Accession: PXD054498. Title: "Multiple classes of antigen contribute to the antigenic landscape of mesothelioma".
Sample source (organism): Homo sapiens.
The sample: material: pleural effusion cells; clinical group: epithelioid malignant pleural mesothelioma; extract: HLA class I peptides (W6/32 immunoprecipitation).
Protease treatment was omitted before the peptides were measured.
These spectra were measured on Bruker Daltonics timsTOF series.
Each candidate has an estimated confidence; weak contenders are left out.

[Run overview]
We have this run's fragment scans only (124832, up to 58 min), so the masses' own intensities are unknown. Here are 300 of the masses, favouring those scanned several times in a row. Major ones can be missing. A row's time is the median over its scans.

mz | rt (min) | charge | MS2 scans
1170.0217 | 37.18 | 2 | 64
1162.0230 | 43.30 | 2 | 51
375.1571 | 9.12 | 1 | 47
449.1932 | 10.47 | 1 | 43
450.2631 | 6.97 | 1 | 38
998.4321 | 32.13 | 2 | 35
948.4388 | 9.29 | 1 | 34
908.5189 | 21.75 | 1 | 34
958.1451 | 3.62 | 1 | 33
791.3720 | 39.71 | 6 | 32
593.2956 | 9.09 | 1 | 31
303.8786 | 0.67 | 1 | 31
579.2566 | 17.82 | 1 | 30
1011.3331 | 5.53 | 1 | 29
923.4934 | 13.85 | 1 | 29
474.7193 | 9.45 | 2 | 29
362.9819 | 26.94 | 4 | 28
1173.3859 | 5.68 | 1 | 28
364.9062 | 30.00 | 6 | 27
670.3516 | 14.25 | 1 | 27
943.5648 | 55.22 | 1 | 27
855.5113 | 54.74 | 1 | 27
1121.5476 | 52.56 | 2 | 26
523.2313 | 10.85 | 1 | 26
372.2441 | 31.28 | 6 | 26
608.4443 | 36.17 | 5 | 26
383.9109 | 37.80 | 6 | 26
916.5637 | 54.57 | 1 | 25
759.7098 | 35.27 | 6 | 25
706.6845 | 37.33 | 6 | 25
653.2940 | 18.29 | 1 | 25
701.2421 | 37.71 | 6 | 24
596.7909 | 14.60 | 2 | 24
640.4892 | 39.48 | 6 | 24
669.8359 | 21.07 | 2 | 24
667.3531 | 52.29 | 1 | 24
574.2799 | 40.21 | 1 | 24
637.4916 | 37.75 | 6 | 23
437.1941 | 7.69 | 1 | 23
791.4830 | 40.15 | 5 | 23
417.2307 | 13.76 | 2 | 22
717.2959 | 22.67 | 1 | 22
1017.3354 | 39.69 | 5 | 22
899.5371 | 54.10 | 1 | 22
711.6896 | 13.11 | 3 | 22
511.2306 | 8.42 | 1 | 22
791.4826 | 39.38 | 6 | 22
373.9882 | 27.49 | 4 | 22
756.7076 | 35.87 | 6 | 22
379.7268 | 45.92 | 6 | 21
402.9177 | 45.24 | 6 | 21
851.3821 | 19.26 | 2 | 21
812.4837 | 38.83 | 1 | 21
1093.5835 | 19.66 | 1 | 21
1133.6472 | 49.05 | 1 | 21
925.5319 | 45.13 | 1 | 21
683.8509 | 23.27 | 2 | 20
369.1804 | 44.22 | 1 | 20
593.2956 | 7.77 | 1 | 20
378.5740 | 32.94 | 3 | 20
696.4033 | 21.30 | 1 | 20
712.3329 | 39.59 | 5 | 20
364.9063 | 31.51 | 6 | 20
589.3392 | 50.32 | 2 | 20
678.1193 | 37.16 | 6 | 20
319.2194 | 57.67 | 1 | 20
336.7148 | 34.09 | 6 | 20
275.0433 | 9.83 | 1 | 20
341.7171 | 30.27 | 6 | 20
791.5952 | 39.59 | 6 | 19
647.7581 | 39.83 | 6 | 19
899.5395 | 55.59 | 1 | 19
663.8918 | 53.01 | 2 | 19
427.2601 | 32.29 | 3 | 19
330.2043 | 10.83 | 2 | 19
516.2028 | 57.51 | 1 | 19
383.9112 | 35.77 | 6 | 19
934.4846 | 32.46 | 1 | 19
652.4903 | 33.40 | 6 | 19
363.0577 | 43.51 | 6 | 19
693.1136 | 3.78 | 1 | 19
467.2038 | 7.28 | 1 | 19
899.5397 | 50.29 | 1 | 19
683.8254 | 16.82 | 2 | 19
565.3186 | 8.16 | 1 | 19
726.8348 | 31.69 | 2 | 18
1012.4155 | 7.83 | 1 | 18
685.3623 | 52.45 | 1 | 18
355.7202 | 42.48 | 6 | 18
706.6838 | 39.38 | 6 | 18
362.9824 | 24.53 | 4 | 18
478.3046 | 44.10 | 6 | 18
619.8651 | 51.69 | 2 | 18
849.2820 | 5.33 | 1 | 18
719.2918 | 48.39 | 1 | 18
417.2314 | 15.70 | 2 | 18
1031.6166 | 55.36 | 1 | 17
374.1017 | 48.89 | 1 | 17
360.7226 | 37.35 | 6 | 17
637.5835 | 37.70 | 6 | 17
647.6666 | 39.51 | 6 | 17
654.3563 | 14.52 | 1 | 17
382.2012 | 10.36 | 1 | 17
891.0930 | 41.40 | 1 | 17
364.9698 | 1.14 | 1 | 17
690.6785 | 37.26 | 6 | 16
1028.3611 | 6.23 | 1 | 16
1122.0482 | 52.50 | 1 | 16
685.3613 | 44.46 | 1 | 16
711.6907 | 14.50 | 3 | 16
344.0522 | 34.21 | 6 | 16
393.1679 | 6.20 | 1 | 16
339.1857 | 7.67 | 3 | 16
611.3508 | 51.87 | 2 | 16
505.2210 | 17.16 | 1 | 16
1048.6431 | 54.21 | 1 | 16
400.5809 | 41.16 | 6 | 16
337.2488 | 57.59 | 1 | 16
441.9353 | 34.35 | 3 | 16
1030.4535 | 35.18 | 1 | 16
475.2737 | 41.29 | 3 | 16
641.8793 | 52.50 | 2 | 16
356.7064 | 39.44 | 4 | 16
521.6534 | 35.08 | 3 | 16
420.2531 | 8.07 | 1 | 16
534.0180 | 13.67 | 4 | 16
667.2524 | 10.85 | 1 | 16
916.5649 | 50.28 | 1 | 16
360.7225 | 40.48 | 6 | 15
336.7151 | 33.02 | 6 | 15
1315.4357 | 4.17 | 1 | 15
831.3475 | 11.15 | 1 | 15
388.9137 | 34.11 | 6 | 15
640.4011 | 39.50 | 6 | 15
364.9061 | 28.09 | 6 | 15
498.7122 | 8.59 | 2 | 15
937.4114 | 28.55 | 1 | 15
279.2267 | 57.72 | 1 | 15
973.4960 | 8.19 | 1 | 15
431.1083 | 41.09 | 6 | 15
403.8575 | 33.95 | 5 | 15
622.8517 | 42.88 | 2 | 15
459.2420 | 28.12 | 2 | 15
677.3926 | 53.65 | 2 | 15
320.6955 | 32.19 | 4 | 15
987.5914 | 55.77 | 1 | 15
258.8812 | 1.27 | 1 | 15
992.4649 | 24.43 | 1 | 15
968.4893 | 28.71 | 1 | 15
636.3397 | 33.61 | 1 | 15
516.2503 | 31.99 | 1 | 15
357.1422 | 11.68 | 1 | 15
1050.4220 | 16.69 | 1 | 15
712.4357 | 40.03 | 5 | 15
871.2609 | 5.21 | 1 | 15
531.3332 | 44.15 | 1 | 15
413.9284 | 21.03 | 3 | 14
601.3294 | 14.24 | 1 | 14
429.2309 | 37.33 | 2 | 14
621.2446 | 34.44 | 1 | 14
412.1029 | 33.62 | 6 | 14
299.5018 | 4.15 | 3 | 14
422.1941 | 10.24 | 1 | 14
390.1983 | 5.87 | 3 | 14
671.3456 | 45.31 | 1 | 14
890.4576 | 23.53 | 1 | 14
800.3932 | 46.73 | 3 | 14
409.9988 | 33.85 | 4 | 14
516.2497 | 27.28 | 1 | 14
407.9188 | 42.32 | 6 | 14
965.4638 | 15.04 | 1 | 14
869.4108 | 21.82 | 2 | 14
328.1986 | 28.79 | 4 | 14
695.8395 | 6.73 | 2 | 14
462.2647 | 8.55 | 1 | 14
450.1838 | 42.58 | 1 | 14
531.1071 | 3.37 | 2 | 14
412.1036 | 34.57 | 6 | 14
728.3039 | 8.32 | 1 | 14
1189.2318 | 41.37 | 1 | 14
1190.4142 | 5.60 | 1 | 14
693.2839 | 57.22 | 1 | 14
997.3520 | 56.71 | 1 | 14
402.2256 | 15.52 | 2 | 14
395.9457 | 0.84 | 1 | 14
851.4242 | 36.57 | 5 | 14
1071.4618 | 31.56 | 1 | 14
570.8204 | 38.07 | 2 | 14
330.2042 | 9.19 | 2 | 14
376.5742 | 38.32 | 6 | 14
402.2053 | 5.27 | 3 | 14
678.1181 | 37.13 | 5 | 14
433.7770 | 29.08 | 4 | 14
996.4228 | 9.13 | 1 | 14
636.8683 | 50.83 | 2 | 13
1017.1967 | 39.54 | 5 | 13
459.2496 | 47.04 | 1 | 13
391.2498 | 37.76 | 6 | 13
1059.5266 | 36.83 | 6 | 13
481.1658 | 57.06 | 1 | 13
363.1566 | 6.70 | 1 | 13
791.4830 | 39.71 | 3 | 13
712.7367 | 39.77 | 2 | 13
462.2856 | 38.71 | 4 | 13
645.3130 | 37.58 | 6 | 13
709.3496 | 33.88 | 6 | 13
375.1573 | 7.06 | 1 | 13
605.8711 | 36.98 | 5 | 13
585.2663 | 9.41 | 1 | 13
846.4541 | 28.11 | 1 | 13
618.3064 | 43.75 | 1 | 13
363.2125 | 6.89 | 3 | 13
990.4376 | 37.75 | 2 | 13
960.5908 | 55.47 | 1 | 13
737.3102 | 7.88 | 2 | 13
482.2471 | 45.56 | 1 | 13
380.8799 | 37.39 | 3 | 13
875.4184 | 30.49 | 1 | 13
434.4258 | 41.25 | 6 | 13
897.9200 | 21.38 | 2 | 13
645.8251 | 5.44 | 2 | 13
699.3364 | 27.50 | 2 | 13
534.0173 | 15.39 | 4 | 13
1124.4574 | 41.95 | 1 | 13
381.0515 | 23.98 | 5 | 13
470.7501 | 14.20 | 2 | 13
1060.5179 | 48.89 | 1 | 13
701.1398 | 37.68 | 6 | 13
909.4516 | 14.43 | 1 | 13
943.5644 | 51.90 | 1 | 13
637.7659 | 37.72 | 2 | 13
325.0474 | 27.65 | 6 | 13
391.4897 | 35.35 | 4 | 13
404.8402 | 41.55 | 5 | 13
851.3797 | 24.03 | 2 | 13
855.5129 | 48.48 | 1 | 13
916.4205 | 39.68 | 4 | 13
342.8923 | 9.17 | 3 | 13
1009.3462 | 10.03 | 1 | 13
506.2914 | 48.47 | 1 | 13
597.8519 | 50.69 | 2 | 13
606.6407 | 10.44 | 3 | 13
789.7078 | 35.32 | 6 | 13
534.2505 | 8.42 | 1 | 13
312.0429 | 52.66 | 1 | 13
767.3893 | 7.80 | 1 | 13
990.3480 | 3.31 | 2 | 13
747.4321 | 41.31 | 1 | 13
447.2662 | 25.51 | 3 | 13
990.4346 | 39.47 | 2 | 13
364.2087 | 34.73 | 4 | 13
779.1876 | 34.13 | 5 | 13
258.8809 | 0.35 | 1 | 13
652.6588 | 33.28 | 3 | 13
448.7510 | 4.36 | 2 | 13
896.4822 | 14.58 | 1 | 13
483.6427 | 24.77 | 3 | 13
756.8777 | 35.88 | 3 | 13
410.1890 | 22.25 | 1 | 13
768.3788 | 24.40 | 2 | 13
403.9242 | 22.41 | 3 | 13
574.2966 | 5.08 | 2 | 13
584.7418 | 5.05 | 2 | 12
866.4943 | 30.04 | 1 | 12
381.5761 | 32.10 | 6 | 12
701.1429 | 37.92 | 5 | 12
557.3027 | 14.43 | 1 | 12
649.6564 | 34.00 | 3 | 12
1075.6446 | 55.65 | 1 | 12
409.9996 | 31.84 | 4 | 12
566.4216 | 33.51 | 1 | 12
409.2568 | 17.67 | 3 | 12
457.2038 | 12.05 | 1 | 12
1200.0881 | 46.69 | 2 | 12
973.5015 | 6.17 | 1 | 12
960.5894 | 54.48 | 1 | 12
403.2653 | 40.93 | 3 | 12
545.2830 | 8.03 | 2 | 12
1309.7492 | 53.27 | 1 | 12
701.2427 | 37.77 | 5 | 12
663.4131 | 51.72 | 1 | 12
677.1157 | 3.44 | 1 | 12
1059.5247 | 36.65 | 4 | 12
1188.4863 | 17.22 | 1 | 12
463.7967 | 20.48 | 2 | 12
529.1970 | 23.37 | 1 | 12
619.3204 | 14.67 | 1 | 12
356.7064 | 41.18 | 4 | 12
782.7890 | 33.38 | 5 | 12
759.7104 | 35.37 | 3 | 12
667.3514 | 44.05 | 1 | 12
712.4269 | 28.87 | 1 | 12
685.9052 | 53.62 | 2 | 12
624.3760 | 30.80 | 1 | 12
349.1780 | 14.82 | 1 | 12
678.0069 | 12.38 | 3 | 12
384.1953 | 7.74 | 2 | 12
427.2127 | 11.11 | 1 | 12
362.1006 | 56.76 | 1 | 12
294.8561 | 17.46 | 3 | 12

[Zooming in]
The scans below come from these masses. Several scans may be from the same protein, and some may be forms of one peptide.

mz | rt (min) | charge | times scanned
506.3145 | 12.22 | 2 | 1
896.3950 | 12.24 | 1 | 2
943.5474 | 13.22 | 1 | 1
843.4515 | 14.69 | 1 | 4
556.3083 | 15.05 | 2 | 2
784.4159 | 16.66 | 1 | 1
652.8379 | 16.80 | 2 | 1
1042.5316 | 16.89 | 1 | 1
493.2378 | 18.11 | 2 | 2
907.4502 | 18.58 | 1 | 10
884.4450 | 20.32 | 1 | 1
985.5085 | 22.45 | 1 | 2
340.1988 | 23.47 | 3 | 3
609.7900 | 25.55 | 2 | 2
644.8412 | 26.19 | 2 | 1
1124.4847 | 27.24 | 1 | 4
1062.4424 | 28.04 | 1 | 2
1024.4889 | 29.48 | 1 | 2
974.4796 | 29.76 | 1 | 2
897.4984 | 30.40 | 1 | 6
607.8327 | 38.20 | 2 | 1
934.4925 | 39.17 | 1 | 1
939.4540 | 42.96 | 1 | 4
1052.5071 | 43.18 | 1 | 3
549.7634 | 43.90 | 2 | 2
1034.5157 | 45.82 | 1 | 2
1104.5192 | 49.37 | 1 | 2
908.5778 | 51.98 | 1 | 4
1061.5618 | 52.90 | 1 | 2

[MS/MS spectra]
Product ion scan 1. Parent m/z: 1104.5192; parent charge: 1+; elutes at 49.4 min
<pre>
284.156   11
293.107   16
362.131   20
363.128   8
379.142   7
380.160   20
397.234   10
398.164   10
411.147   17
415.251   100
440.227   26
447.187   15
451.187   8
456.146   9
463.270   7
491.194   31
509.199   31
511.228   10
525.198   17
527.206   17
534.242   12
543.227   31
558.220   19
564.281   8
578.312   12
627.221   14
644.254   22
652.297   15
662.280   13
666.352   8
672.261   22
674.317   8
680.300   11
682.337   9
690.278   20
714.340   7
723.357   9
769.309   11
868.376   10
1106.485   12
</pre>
Rank 1: EYFSYPVSL
Confidence in the match: high, 90%
Fragment matches: 284.156 (int. PVS); 293.107 (b2); 380.160 (int. YFS-H2O); 397.234 (y4-H2O); 398.164 (int. YFS); 415.251 (y4); 509.199 (b4-H2O); 527.206 (b4); 578.312 (y5); 662.280 (a5); 672.261 (b5-H2O); 690.278 (b5); 769.309 (b6-H2O); 868.376 (b7-H2O)

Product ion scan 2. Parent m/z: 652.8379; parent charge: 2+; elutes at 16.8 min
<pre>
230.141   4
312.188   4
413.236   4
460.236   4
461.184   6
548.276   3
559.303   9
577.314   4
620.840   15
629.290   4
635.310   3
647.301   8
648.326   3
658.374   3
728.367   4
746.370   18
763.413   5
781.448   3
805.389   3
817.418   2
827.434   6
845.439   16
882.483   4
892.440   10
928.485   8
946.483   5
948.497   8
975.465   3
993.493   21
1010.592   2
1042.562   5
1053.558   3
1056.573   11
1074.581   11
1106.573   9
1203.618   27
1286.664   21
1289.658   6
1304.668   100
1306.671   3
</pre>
Rank 1: TPLTSM(+15.99)VVTKPD
Confidence in the match: very high, 99%
Fragment matches: 312.188 (b3); 413.236 (b4); 460.236 (y4); 559.303 (y5); 577.314 (b11-H2O 2+); 620.840 (precursor-CH4SO 2+); 629.290 (b6-H2O); 647.301 (b6); 658.374 (y6); 728.367 (b7-H2O); 746.370 (b7); 781.448 (b8-CH4SO); 827.434 (b8-H2O); 845.439 (b8); 882.483 (b9-CH4SO); 892.440 (y8); 928.485 (b9-H2O); 946.483 (b9); 975.465 (y9-H2O); 993.493 (y9); 1010.592 (b10-CH4SO); 1042.562 (y10-CH4SO); 1056.573 (b10-H2O); 1074.581 (b10); 1106.573 (y10); 1203.618 (y11); 1304.668 (precursor)

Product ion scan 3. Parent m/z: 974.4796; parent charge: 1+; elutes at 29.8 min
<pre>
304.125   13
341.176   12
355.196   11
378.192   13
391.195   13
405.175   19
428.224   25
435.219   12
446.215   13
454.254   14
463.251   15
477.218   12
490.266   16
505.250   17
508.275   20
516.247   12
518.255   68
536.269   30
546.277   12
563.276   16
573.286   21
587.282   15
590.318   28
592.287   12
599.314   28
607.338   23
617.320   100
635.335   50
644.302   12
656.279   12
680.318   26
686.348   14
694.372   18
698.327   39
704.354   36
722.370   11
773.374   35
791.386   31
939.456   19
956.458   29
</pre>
Rank 1: LYTGTVSSF
Confidence in the match: very high, 99%
Fragment matches: 378.192 (b3); 435.219 (b4); 508.275 (a5); 518.255 (b5-H2O); 536.269 (b5); 607.338 (a6); 617.320 (b6-H2O); 635.335 (b6); 680.318 (y7-H2O); 694.372 (a7); 698.327 (y7); 704.354 (b7-H2O); 722.370 (b7); 791.386 (b8-H2O); 956.458 (precursor-H2O)

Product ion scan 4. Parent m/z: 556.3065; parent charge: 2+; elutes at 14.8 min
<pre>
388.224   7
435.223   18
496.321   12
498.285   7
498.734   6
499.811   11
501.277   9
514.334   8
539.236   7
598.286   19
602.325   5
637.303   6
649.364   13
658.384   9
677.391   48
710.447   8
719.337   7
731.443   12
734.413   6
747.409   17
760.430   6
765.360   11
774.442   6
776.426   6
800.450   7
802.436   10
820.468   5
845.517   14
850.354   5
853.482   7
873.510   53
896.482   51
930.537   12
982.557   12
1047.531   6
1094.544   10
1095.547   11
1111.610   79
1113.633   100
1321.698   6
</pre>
Rank 1: SKGKIYPVGY
Confidence in the match: very high, 99%
Fragment matches: 435.223 (y4); 496.321 (b5-H2O); 514.334 (b5); 598.286 (y5); 677.391 (b6); 774.442 (b7); 845.517 (a8); 873.510 (b8); 896.482 (y8); 930.537 (b9); 1111.610 (precursor)

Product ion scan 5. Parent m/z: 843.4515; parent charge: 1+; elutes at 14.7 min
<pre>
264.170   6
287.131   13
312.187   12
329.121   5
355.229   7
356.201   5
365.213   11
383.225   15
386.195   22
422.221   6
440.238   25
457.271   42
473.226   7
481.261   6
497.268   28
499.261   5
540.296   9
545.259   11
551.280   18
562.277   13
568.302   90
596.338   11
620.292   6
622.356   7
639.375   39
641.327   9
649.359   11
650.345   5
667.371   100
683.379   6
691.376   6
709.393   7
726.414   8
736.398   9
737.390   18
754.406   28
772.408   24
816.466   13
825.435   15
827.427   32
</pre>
Rank 1: APITGQVSA
Confidence in the match: very high, 99%
Fragment matches: 287.131 (int. TGQ); 312.187 (int. PIT); 355.229 (a4); 365.213 (b4-H2O); 383.225 (b4); 386.195 (y4-H2O); 497.268 (int. PITGQ); 551.280 (b6-NH3); 562.277 (y6); 568.302 (b6); 596.338 (int. PITGQV); 639.375 (a7); 649.359 (b7-H2O); 650.345 (b7-NH3); 667.371 (b7); 726.414 (a8); 736.398 (b8-H2O); 754.406 (b8); 772.408 (y8); 825.435 (precursor-H2O)

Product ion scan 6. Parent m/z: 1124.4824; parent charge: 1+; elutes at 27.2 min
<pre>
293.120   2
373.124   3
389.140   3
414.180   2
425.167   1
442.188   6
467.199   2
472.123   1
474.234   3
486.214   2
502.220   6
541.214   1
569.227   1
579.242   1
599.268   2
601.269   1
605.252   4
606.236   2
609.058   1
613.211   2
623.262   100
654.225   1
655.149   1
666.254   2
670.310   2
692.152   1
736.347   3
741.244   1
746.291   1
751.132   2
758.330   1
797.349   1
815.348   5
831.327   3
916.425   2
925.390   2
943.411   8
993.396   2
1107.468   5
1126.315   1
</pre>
Rank 1: WSDIPTDQY
Confidence in the match: very high, 99%
Fragment matches: 389.140 (b3); 425.167 (y3); 442.188 (int. PTDQ); 474.234 (a4); 502.220 (b4); 599.268 (b5); 605.252 (y5-H2O); 606.236 (y5-NH3); 623.262 (y5); 736.347 (y6); 797.349 (b7-H2O); 815.348 (b7); 925.390 (b8-H2O); 943.411 (b8); 1107.468 (precursor-NH3)

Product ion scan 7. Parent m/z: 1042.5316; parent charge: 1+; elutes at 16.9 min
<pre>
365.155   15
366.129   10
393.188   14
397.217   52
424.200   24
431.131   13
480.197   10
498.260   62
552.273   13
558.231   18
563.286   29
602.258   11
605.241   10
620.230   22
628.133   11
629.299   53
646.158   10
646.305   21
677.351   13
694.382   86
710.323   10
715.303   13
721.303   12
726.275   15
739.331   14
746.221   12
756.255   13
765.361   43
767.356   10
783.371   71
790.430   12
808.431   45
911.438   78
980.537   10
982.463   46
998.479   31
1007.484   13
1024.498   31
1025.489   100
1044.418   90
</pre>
Rank 1: AYNPVTHQL
Confidence in the match: very high, 99%
Fragment matches: 397.217 (y3); 498.260 (y4); 563.286 (int. PVTHQ); 629.299 (b6-NH3); 646.305 (b6); 677.351 (y6-NH3); 694.382 (y6); 765.361 (b7-H2O); 783.371 (b7); 790.430 (y7-H2O); 808.431 (y7); 911.438 (b8); 1024.498 (precursor-H2O); 1025.489 (precursor-NH3)

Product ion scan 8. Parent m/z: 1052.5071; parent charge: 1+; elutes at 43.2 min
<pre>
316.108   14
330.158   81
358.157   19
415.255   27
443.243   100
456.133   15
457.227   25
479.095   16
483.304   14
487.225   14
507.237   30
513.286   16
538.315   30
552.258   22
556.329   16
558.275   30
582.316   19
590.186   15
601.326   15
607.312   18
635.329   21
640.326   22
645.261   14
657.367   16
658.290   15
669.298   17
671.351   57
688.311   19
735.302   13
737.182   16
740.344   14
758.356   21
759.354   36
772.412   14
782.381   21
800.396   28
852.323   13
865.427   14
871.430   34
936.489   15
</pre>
Rank 1: TLDLIDEAY
Confidence in the match: very high, 99%
Fragment matches: 316.108 (int. DEA); 330.158 (b3); 358.157 (int. IDE); 415.255 (a4); 443.243 (b4); 457.227 (int. DLID); 538.315 (b5-H2O); 556.329 (b5); 671.351 (b6); 782.381 (b7-H2O); 800.396 (b7); 871.430 (b8)

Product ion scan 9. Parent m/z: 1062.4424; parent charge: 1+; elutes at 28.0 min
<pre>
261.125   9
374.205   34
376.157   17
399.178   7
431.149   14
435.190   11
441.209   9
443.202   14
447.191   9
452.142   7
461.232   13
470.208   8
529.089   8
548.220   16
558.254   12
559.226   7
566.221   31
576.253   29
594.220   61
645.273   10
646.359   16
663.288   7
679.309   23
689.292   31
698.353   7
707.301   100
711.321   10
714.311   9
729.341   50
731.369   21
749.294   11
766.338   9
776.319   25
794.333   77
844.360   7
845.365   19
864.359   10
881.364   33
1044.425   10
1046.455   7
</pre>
Rank 1: MSDPYLSSY
Confidence in the match: very high, 99%
Fragment matches: 261.125 (int. PY); 374.205 (int. PYL); 461.232 (int. PYLS); 566.221 (a5); 594.220 (b5); 679.309 (a6); 689.292 (b6-H2O); 707.301 (b6); 711.321 (y6-H2O); 729.341 (y6); 766.338 (a7); 776.319 (b7-H2O); 794.333 (b7); 844.360 (y7); 881.364 (b8); 1044.425 (precursor-H2O)

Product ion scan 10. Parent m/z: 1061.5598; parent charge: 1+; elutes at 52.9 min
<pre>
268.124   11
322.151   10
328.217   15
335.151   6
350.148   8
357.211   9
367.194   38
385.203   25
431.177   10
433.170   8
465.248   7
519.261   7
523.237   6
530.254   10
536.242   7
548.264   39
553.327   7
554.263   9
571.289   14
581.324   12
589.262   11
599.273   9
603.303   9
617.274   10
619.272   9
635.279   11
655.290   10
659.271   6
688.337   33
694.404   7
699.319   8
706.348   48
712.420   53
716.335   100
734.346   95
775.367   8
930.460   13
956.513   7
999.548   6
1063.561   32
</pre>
Rank 1: WYPTSVPVL
Confidence in the match: very high, 99%
Fragment matches: 322.151 (a2); 350.148 (b2); 385.203 (int. PTSV); 581.324 (int. PTSVPV); 617.274 (b5-H2O); 635.279 (b5); 694.404 (y7-H2O); 706.348 (a6); 712.420 (y7); 716.335 (b6-H2O); 734.346 (b6); 930.460 (b8)

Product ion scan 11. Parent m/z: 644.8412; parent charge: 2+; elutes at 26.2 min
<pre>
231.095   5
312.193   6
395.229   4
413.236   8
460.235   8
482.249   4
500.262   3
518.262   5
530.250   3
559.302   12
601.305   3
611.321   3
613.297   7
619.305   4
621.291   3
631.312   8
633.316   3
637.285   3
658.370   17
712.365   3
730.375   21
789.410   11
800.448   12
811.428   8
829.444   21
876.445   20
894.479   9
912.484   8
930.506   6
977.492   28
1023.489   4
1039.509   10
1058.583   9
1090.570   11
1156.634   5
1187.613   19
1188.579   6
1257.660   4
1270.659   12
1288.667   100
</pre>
Relative to scan 2, this peptide measures about 15.99 Da lighter. Recurring here: that scan's b3, b4, y4, y5 and y6. Moved by the same mass: that scan's b6 to 631.312, b7 to 730.375, b8 to 829.444, b9 to 930.506, b10 to 1058.583.
Rank 1: TPLTSMVVTKPD
Confidence in the match: very high, 99%
Fragment matches: 231.095 (y2); 312.193 (b3); 395.229 (b4-H2O); 413.236 (b4); 460.235 (y4); 482.249 (b5-H2O); 500.262 (b5); 559.302 (y5); 613.297 (b6-H2O); 631.312 (b6); 658.370 (y6); 712.365 (b7-H2O); 730.375 (b7); 789.410 (y7); 811.428 (b8-H2O); 829.444 (b8); 876.445 (y8); 912.484 (b9-H2O); 930.506 (b9); 977.492 (y9); 1058.583 (b10); 1090.570 (y10); 1187.613 (y11); 1288.667 (precursor)

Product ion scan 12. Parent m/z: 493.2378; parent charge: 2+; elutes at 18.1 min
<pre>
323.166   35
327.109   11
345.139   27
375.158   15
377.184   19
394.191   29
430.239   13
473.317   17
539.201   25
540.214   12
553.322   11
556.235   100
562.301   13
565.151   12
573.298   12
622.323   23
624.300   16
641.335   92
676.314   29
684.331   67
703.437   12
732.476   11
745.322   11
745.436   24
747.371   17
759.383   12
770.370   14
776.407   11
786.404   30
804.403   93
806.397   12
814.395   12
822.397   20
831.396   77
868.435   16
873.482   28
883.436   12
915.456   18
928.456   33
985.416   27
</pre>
Rank 1: GPFKPNYY
Confidence in the match: very high, 99%
Fragment matches: 345.139 (y2); 375.158 (int. PNY); 394.191 (b7-NH3 2+); 430.239 (b4); 539.201 (y4-NH3); 556.235 (y4); 624.300 (b6-NH3); 641.335 (b6); 684.331 (y5); 747.371 (int. PFKPNY); 776.407 (a7); 786.404 (b7-H2O); 804.403 (b7); 831.396 (y6); 928.456 (y7)

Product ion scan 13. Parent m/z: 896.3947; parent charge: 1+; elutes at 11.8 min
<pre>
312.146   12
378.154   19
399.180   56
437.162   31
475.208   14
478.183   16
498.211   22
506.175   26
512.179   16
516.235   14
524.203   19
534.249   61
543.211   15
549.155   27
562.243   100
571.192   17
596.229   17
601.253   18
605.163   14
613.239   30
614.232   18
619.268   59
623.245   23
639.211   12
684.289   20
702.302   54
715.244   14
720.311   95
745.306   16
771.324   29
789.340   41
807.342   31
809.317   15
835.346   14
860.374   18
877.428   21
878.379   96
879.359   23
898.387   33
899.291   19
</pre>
Rank 1: SPVDYGTSA
Confidence in the match: very high, 99%
Fragment matches: 312.146 (int. PVD); 399.180 (b4); 437.162 (int. DYGT); 475.208 (int. PVDY); 498.211 (y5); 534.249 (a5); 562.243 (b5); 601.253 (b6-H2O); 613.239 (y6); 614.232 (y6 M+1); 619.268 (b6); 702.302 (b7-H2O); 720.311 (b7); 807.342 (b8); 878.379 (precursor-H2O); 879.359 (precursor-NH3)

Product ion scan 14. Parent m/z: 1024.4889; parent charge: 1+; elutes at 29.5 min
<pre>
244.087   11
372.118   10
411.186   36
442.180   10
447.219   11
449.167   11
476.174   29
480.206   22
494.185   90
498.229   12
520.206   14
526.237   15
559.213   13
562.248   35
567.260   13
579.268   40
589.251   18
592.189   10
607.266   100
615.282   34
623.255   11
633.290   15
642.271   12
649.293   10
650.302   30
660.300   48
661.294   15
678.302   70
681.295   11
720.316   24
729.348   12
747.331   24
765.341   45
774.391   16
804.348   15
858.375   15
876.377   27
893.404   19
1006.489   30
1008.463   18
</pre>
Rank 1: SYQDLASQI
Confidence in the match: very high, 99%
Fragment matches: 244.087 (int. QD); 476.174 (b4-H2O); 494.185 (b4); 579.268 (a5); 589.251 (b5-H2O); 607.266 (b5); 650.302 (a6); 660.300 (b6-H2O); 661.294 (b6-H2O M+1); 678.302 (b6); 747.331 (b7-H2O); 765.341 (b7); 774.391 (y7); 876.377 (b8-NH3); 893.404 (b8); 1006.489 (precursor-H2O)

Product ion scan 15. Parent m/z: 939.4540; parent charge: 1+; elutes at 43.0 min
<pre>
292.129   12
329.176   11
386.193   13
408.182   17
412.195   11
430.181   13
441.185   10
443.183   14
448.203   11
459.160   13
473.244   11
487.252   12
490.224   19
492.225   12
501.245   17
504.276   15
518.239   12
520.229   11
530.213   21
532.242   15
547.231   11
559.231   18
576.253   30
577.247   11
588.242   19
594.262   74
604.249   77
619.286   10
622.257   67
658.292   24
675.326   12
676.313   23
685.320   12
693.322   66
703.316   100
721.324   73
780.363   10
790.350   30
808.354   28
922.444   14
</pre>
Rank 1: GYAGSWVSI
Confidence in the match: high, 95%
Fragment matches: 292.129 (b3); 504.276 (y4); 594.262 (a6); 604.249 (b6-H2O); 622.257 (b6); 693.322 (a7); 703.316 (b7-H2O); 721.324 (b7); 780.363 (a8); 790.350 (b8-H2O); 808.354 (b8)

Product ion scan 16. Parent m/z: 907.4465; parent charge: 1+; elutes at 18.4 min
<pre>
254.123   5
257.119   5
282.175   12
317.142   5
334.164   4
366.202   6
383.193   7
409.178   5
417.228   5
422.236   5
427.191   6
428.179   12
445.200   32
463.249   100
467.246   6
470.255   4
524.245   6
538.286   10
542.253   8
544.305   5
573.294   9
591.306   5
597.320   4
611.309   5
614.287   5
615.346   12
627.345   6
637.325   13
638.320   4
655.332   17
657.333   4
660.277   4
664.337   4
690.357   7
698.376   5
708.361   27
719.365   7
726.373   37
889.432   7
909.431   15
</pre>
Rank 1: TSAGQPLAY
Confidence in the match: very high, 99%
Fragment matches: 257.119 (int. AGQ); 282.175 (int. PLA); 317.142 (b4); 366.202 (y3); 427.191 (b5-H2O); 428.179 (b5-NH3); 445.200 (b5); 463.249 (y4); 524.245 (b6-H2O); 542.253 (b6); 591.306 (y5); 627.345 (a7); 637.325 (b7-H2O); 638.320 (b7-NH3); 655.332 (b7); 698.376 (a8); 708.361 (b8-H2O); 719.365 (y7); 726.373 (b8); 889.432 (precursor-H2O)

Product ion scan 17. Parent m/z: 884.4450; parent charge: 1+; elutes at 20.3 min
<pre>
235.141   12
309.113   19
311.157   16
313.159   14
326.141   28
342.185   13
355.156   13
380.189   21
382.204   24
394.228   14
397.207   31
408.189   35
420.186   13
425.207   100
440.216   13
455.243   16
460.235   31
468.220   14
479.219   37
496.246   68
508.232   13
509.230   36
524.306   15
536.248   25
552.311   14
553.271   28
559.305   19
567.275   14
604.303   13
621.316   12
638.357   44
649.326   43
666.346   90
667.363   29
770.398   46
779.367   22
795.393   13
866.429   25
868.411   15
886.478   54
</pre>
Rank 1: NPNVAGLEA
Confidence in the match: very high, 99%
Fragment matches: 326.141 (b3); 382.204 (int. PNVA); 408.189 (b4-NH3); 425.207 (b4); 460.235 (y5); 479.219 (b5-NH3); 496.246 (b5); 536.248 (b6-NH3); 552.311 (int. PNVAGL); 553.271 (b6); 559.305 (y6); 638.357 (a7); 649.326 (b7-NH3); 666.346 (b7); 770.398 (y8); 795.393 (b8); 866.429 (precursor-H2O)

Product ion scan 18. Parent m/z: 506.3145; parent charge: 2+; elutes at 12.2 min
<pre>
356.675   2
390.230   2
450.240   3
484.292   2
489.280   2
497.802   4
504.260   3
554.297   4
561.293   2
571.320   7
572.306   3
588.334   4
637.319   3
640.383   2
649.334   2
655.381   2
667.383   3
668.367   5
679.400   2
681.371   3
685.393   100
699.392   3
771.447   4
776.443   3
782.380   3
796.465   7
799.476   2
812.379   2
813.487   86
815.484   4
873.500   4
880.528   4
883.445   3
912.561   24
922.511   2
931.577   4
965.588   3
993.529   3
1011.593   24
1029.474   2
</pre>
Rank 1: VVKPRVNSL
Confidence in the match: very high, 98%
Fragment matches: 497.802 (precursor-NH3 2+); 554.297 (int. PRVNS); 571.320 (y5-NH3); 667.383 (y6-H2O); 668.367 (y6-NH3); 685.393 (y6); 796.465 (y7-NH3); 813.487 (y7); 880.528 (b8); 912.561 (y8)

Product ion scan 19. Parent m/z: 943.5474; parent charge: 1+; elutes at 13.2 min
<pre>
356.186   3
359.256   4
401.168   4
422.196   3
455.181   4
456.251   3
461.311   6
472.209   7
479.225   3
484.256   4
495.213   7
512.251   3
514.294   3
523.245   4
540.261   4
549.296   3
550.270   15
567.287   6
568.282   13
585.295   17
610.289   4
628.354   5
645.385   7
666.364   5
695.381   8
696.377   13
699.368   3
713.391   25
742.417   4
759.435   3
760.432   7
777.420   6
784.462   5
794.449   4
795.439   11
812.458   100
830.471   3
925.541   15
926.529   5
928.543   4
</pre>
Rank 1: LANGQTKVL
Confidence in the match: very high, 99%
Fragment matches: 356.186 (b4); 359.256 (y3); 456.251 (a5); 484.256 (b5); 567.287 (b6-H2O); 568.282 (b6-NH3); 585.295 (b6); 628.354 (y6-NH3); 645.385 (y6); 695.381 (b7-H2O); 696.377 (b7-NH3); 713.391 (b7); 742.417 (y7-NH3); 759.435 (y7); 784.462 (a8); 794.449 (b8-H2O); 795.439 (b8-NH3); 812.458 (b8); 830.471 (y8); 925.541 (precursor-H2O); 926.529 (precursor-NH3)

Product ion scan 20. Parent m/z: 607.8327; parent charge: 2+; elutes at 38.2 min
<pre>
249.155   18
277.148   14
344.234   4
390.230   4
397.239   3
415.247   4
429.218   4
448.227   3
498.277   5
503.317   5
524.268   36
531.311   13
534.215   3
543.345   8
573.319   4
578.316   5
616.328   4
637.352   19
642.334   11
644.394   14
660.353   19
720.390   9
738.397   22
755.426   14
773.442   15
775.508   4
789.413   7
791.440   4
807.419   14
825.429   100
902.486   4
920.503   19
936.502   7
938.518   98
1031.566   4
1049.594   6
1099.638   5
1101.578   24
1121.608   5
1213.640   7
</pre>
Rank 1: IYISTLKTEF
Confidence in the match: very high, 99%
Fragment matches: 249.155 (a2); 277.148 (b2); 390.230 (b3); 415.247 (int. ISTL); 524.268 (y4); 578.316 (b5); 637.352 (y5); 720.390 (y6-H2O); 738.397 (y6); 807.419 (y7-H2O); 825.429 (y7); 920.503 (y8-H2O); 938.518 (y8); 1031.566 (b9-H2O); 1049.594 (b9); 1101.578 (y9)

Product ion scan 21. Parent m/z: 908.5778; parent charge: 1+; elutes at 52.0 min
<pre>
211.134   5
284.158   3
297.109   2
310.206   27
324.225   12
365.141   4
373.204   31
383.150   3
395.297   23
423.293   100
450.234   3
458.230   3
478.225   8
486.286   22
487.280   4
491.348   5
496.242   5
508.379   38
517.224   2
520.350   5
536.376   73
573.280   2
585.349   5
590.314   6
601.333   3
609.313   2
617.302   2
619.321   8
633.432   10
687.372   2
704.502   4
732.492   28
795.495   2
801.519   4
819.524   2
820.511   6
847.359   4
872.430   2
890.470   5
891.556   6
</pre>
Rank 1: IPIVLPVSA
Confidence in the match: very high, 99%
Fragment matches: 284.158 (int. PVS); 310.206 (int. PIV); 324.225 (b3); 373.204 (y4); 395.297 (a4); 423.293 (b4); 486.286 (y5); 508.379 (a5); 520.350 (int. PIVLP); 536.376 (b5); 585.349 (y6); 633.432 (b6); 704.502 (a7); 732.492 (b7); 795.495 (y8); 801.519 (b8-H2O); 819.524 (b8); 891.556 (precursor-NH3)

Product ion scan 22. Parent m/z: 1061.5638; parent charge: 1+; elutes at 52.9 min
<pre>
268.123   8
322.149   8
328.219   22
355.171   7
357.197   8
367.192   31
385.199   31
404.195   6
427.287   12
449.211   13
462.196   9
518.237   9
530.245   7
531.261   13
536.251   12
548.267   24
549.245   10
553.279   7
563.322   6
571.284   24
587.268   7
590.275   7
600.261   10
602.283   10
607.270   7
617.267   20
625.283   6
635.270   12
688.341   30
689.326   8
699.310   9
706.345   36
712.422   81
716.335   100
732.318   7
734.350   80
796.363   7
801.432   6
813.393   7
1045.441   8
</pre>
Same precursor as scan 10 and at about the same time. Shared peaks include that scan's b5, b6 and y7.
Rank 1: WYPTSVPVL
Confidence in the match: very high, 99%
Fragment matches: 322.149 (a2); 328.219 (y3); 385.199 (int. PTSV); 427.287 (y4); 530.245 (b4-H2O); 617.267 (b5-H2O); 635.270 (b5); 706.345 (a6); 712.422 (y7); 716.335 (b6-H2O); 734.350 (b6); 813.393 (b7-H2O)

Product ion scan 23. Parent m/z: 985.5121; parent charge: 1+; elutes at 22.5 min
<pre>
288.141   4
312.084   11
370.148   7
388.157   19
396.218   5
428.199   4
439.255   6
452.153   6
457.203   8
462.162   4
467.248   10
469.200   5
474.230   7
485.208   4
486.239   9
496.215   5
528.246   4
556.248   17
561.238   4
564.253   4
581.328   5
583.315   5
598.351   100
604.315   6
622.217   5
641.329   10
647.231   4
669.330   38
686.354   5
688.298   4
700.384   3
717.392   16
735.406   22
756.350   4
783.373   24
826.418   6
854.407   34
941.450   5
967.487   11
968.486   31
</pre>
Rank 1: SYHPALNAI
Confidence in the match: very high, 99%
Fragment matches: 388.157 (b3); 396.218 (int. PALN); 485.208 (b4); 528.246 (a5); 556.248 (b5); 581.328 (y6-NH3); 598.351 (y6); 641.329 (a6); 669.330 (b6); 735.406 (y7); 783.373 (b7); 826.418 (a8); 854.407 (b8); 967.487 (precursor-H2O); 968.486 (precursor-NH3)

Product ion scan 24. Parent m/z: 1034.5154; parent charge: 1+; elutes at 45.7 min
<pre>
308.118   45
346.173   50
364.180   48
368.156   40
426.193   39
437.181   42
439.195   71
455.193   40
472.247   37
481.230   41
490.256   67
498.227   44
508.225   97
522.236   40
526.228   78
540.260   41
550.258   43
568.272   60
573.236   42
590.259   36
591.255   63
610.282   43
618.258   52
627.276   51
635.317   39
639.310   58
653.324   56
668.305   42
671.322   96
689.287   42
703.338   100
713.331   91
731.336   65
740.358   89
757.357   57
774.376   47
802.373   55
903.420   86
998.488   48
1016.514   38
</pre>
Rank 1: IYSYGFATI
Confidence in the match: very high, 99%
Fragment matches: 308.118 (int. SYG); 368.156 (int. YGF); 439.195 (int. YGFA); 455.193 (int. SYGF); 653.324 (y6-H2O); 703.338 (a6); 713.331 (b6-H2O); 731.336 (b6); 740.358 (y7-H2O); 774.376 (a7); 802.373 (b7); 903.420 (b8)

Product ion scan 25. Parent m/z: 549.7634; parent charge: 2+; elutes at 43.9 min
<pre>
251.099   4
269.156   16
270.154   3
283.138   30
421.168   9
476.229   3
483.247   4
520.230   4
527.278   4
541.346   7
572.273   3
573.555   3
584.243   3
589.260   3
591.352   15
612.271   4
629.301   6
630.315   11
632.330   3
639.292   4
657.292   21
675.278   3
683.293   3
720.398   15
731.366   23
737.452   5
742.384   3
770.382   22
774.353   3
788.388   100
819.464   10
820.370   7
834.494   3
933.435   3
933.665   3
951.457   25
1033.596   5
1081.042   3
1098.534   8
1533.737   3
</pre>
Rank 1: FYGTFDVHL
Confidence in the match: very high, 99%
Fragment matches: 269.156 (y2); 283.138 (a2); 421.168 (int. GTFD); 476.229 (y8 2+); 483.247 (y4); 630.315 (y5); 731.366 (y6); 770.382 (y7-H2O); 788.388 (y7); 933.435 (y8-H2O); 951.457 (y8)

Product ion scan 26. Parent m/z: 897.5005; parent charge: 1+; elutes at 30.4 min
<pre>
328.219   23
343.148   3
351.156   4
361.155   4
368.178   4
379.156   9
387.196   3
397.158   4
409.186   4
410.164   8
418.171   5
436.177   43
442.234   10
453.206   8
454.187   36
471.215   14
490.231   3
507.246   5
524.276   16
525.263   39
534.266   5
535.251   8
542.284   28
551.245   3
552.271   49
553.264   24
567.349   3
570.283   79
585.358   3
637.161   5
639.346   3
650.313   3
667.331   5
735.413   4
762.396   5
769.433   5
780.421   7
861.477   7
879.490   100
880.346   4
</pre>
Rank 1: QPSTGVPLV
Confidence in the match: very high, 98%
Fragment matches: 328.219 (y3); 397.158 (b4-NH3); 453.206 (b5-H2O); 454.187 (b5-NH3); 471.215 (b5); 542.284 (a6); 552.271 (b6-H2O); 553.264 (b6-NH3); 567.349 (y6-H2O); 570.283 (b6); 585.358 (y6); 639.346 (a7); 650.313 (b7-NH3); 667.331 (b7); 762.396 (b8-H2O); 769.433 (y8); 780.421 (b8); 879.490 (precursor-H2O)

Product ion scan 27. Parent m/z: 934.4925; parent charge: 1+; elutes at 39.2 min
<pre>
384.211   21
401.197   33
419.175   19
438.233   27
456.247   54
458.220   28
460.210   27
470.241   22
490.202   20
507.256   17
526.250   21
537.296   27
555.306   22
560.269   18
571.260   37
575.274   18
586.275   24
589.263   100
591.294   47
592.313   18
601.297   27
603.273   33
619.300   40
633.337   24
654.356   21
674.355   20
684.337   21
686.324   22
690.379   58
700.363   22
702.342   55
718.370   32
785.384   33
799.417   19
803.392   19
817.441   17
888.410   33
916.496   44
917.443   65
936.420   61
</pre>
Rank 1: VAMTGEITL
Confidence in the match: very high, 99%
Fragment matches: 401.197 (int. TGEI); 460.210 (b5); 571.260 (b6-H2O); 589.263 (b6); 633.337 (y6); 674.355 (a7); 684.337 (b7-H2O); 702.342 (b7); 785.384 (b8-H2O); 803.392 (b8); 916.496 (precursor-H2O); 917.443 (precursor-NH3)

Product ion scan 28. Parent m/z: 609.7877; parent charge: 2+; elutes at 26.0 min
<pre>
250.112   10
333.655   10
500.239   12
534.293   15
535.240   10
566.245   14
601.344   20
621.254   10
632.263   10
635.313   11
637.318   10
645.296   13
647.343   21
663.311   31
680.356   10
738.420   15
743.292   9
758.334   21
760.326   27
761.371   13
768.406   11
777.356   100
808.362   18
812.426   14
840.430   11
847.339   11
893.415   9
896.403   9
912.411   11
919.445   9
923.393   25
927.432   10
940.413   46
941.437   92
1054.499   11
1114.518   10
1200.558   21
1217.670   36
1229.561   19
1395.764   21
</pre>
Rank 1: NYENKQYLF
Confidence in the match: very high, 99%
Fragment matches: 250.112 (a2); 500.239 (int. ENKQ); 632.263 (b5-NH3); 760.326 (b6-NH3); 777.356 (b6); 812.426 (y6); 912.411 (a7); 923.393 (b7-NH3); 940.413 (b7); 941.437 (y7)

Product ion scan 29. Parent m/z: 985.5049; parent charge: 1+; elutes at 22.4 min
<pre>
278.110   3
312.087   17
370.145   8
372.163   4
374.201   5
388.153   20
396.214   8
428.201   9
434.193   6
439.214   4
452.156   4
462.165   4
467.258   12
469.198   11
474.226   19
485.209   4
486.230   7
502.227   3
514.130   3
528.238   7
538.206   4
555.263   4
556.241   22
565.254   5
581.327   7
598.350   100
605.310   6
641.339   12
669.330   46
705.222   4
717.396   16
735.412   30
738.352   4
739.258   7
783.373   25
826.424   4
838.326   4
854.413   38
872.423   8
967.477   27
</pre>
Same precursor as scan 23 and at about the same time. The peaks in common include scan 23's b3, b4, b5, b6, b7, b8, y6 and y7.
Rank 1: SYHPALNAI
Confidence in the match: very high, 99%
Fragment matches: 388.153 (b3); 396.214 (int. PALN); 467.258 (int. PALNA); 485.209 (b4); 556.241 (b5); 581.327 (y6-NH3); 598.350 (y6); 641.339 (a6); 669.330 (b6); 735.412 (y7); 783.373 (b7); 826.424 (a8); 854.413 (b8); 967.477 (precursor-H2O)

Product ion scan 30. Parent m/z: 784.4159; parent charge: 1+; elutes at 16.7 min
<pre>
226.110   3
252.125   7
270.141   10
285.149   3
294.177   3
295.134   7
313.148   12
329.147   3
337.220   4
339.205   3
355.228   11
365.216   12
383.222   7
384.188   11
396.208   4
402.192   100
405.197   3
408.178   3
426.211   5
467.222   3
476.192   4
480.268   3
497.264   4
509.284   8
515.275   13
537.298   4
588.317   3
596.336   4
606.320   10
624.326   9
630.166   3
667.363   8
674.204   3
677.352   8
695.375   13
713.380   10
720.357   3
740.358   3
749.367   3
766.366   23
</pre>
Rank 1: APTLPGSAA
Confidence in the match: very high, 99%
Fragment matches: 270.141 (b3); 313.148 (int. PGSA); 355.228 (a4); 365.216 (b4-H2O); 383.222 (b4); 384.188 (y5-H2O); 402.192 (y5); 480.268 (b5); 497.264 (y6-H2O); 515.275 (y6); 537.298 (b6); 596.336 (a7); 606.320 (b7-H2O); 624.326 (b7); 667.363 (a8); 677.352 (b8-H2O); 695.375 (b8); 713.380 (y8)

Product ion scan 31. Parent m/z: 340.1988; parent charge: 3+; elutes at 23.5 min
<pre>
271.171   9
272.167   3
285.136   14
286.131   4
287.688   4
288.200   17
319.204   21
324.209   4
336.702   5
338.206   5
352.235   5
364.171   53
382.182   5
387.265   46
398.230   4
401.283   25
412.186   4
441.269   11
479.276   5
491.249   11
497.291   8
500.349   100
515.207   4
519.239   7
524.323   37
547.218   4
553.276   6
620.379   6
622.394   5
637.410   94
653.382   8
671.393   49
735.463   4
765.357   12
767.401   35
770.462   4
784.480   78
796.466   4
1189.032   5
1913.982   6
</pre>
Rank 1: HPFHVIRI
Confidence in the match: very high, 99%
Fragment matches: 271.171 (y2-NH3); 285.136 (int. FH); 288.200 (y2); 319.204 (y5 2+); 364.171 (b3-H2O); 382.182 (b3); 401.283 (y3); 441.269 (y7 2+); 491.249 (a4); 500.349 (y4); 519.239 (b4); 620.379 (y5-NH3); 637.410 (y5); 784.480 (y6)

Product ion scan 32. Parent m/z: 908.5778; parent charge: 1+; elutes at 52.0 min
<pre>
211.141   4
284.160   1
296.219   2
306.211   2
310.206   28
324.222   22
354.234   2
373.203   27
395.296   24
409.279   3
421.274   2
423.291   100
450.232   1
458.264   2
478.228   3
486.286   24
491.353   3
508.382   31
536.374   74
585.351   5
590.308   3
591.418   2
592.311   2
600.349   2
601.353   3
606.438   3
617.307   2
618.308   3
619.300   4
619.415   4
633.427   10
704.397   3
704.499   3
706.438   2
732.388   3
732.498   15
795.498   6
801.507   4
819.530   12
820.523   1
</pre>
The same precursor as scan 21 and at about the same time. The peaks in common include that scan's b5, b6, b7, b8, y4, y5, y6 and y8.
Rank 1: IPIVLPVSA
Confidence in the match: very high, 99%
Fragment matches: 211.141 (b2); 284.160 (int. PVS); 310.206 (int. PIV); 324.222 (b3); 373.203 (y4); 395.296 (a4); 409.279 (int. VLPV); 423.291 (b4); 486.286 (y5); 508.382 (a5); 536.374 (b5); 585.351 (y6); 619.415 (int. PIVLPV); 633.427 (b6); 704.499 (a7); 732.498 (b7); 795.498 (y8); 801.507 (b8-H2O); 819.530 (b8); 820.523 (b8 M+1)

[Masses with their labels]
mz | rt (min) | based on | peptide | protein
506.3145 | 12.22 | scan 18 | VVKPRVNSL | GPKOW
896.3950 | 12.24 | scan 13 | SPVDYGTSA | YTHDF1
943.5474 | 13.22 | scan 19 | LANGQTKVL | TXNIP
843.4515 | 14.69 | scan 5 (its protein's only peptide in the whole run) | APITGQVSA | MBD2 (rests on one peptide)
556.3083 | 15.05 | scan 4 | SKGKIYPVGY | CDSN, a contaminant
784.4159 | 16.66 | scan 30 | APTLPGSAA | MED16
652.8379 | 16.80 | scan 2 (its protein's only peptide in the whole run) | TPLTSM(+15.99)VVTKPD | ITIH4 (rests on one peptide)
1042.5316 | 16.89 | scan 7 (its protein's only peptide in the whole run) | AYNPVTHQL | CDON (rests on one peptide)
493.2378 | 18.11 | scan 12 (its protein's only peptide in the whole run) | GPFKPNYY | AHCYL1 (or a close relative) (rests on one peptide)
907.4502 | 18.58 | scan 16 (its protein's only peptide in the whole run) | TSAGQPLAY | EVI2B (rests on one peptide)
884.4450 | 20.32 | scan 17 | NPNVAGLEA | MACF1
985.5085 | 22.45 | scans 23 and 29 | SYHPALNAI | BIRC6
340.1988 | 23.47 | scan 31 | HPFHVIRI | RPL10L (or a close relative)
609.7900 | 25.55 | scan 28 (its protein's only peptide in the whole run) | NYENKQYLF | CFAP251 (rests on one peptide)
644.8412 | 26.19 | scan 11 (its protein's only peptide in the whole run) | TPLTSMVVTKPD | ITIH4 (rests on one peptide)
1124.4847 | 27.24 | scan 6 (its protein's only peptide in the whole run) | WSDIPTDQY | IPO13 (rests on one peptide)
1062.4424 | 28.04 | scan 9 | MSDPYLSSY | YTHDF1
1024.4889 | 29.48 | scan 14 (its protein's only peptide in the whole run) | SYQDLASQI | ABCD1 (rests on one peptide)
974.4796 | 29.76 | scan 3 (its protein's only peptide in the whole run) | LYTGTVSSF | SEMA4B (rests on one peptide)
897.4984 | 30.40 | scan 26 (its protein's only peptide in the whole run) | QPSTGVPLV | IRF8 (rests on one peptide)
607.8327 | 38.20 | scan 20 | IYISTLKTEF | AHSA1
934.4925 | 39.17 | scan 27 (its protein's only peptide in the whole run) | VAMTGEITL | LONP2 (rests on one peptide)
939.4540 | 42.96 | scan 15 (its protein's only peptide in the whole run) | GYAGSWVSI | ADAM15 (rests on one peptide)
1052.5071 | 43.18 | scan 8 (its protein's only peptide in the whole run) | TLDLIDEAY | MRPL28 (rests on one peptide)
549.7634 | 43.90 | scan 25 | FYGTFDVHL | SPTLC1
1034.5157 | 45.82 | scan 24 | IYSYGFATI | SPTLC1
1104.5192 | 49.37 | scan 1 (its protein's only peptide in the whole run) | EYFSYPVSL | SCNN1A (rests on one peptide)
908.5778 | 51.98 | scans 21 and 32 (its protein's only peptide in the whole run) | IPIVLPVSA | PAPSS2 (rests on one peptide)
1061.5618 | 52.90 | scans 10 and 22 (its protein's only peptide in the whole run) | WYPTSVPVL | BHLHE40 (rests on one peptide)

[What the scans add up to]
- Scans 9 and 13: 2 peptides of YTH domain-containing family protein 1 (YTHDF1, Q9BYJ9). These scans cover residues 51-59 and 454-462 of its 559 residues.
- Scans 24 and 25: 2 peptides of Serine palmitoyltransferase 1 (SPTLC1, O15269). These scans cover residues 138-146 and 163-171 of its 473 residues.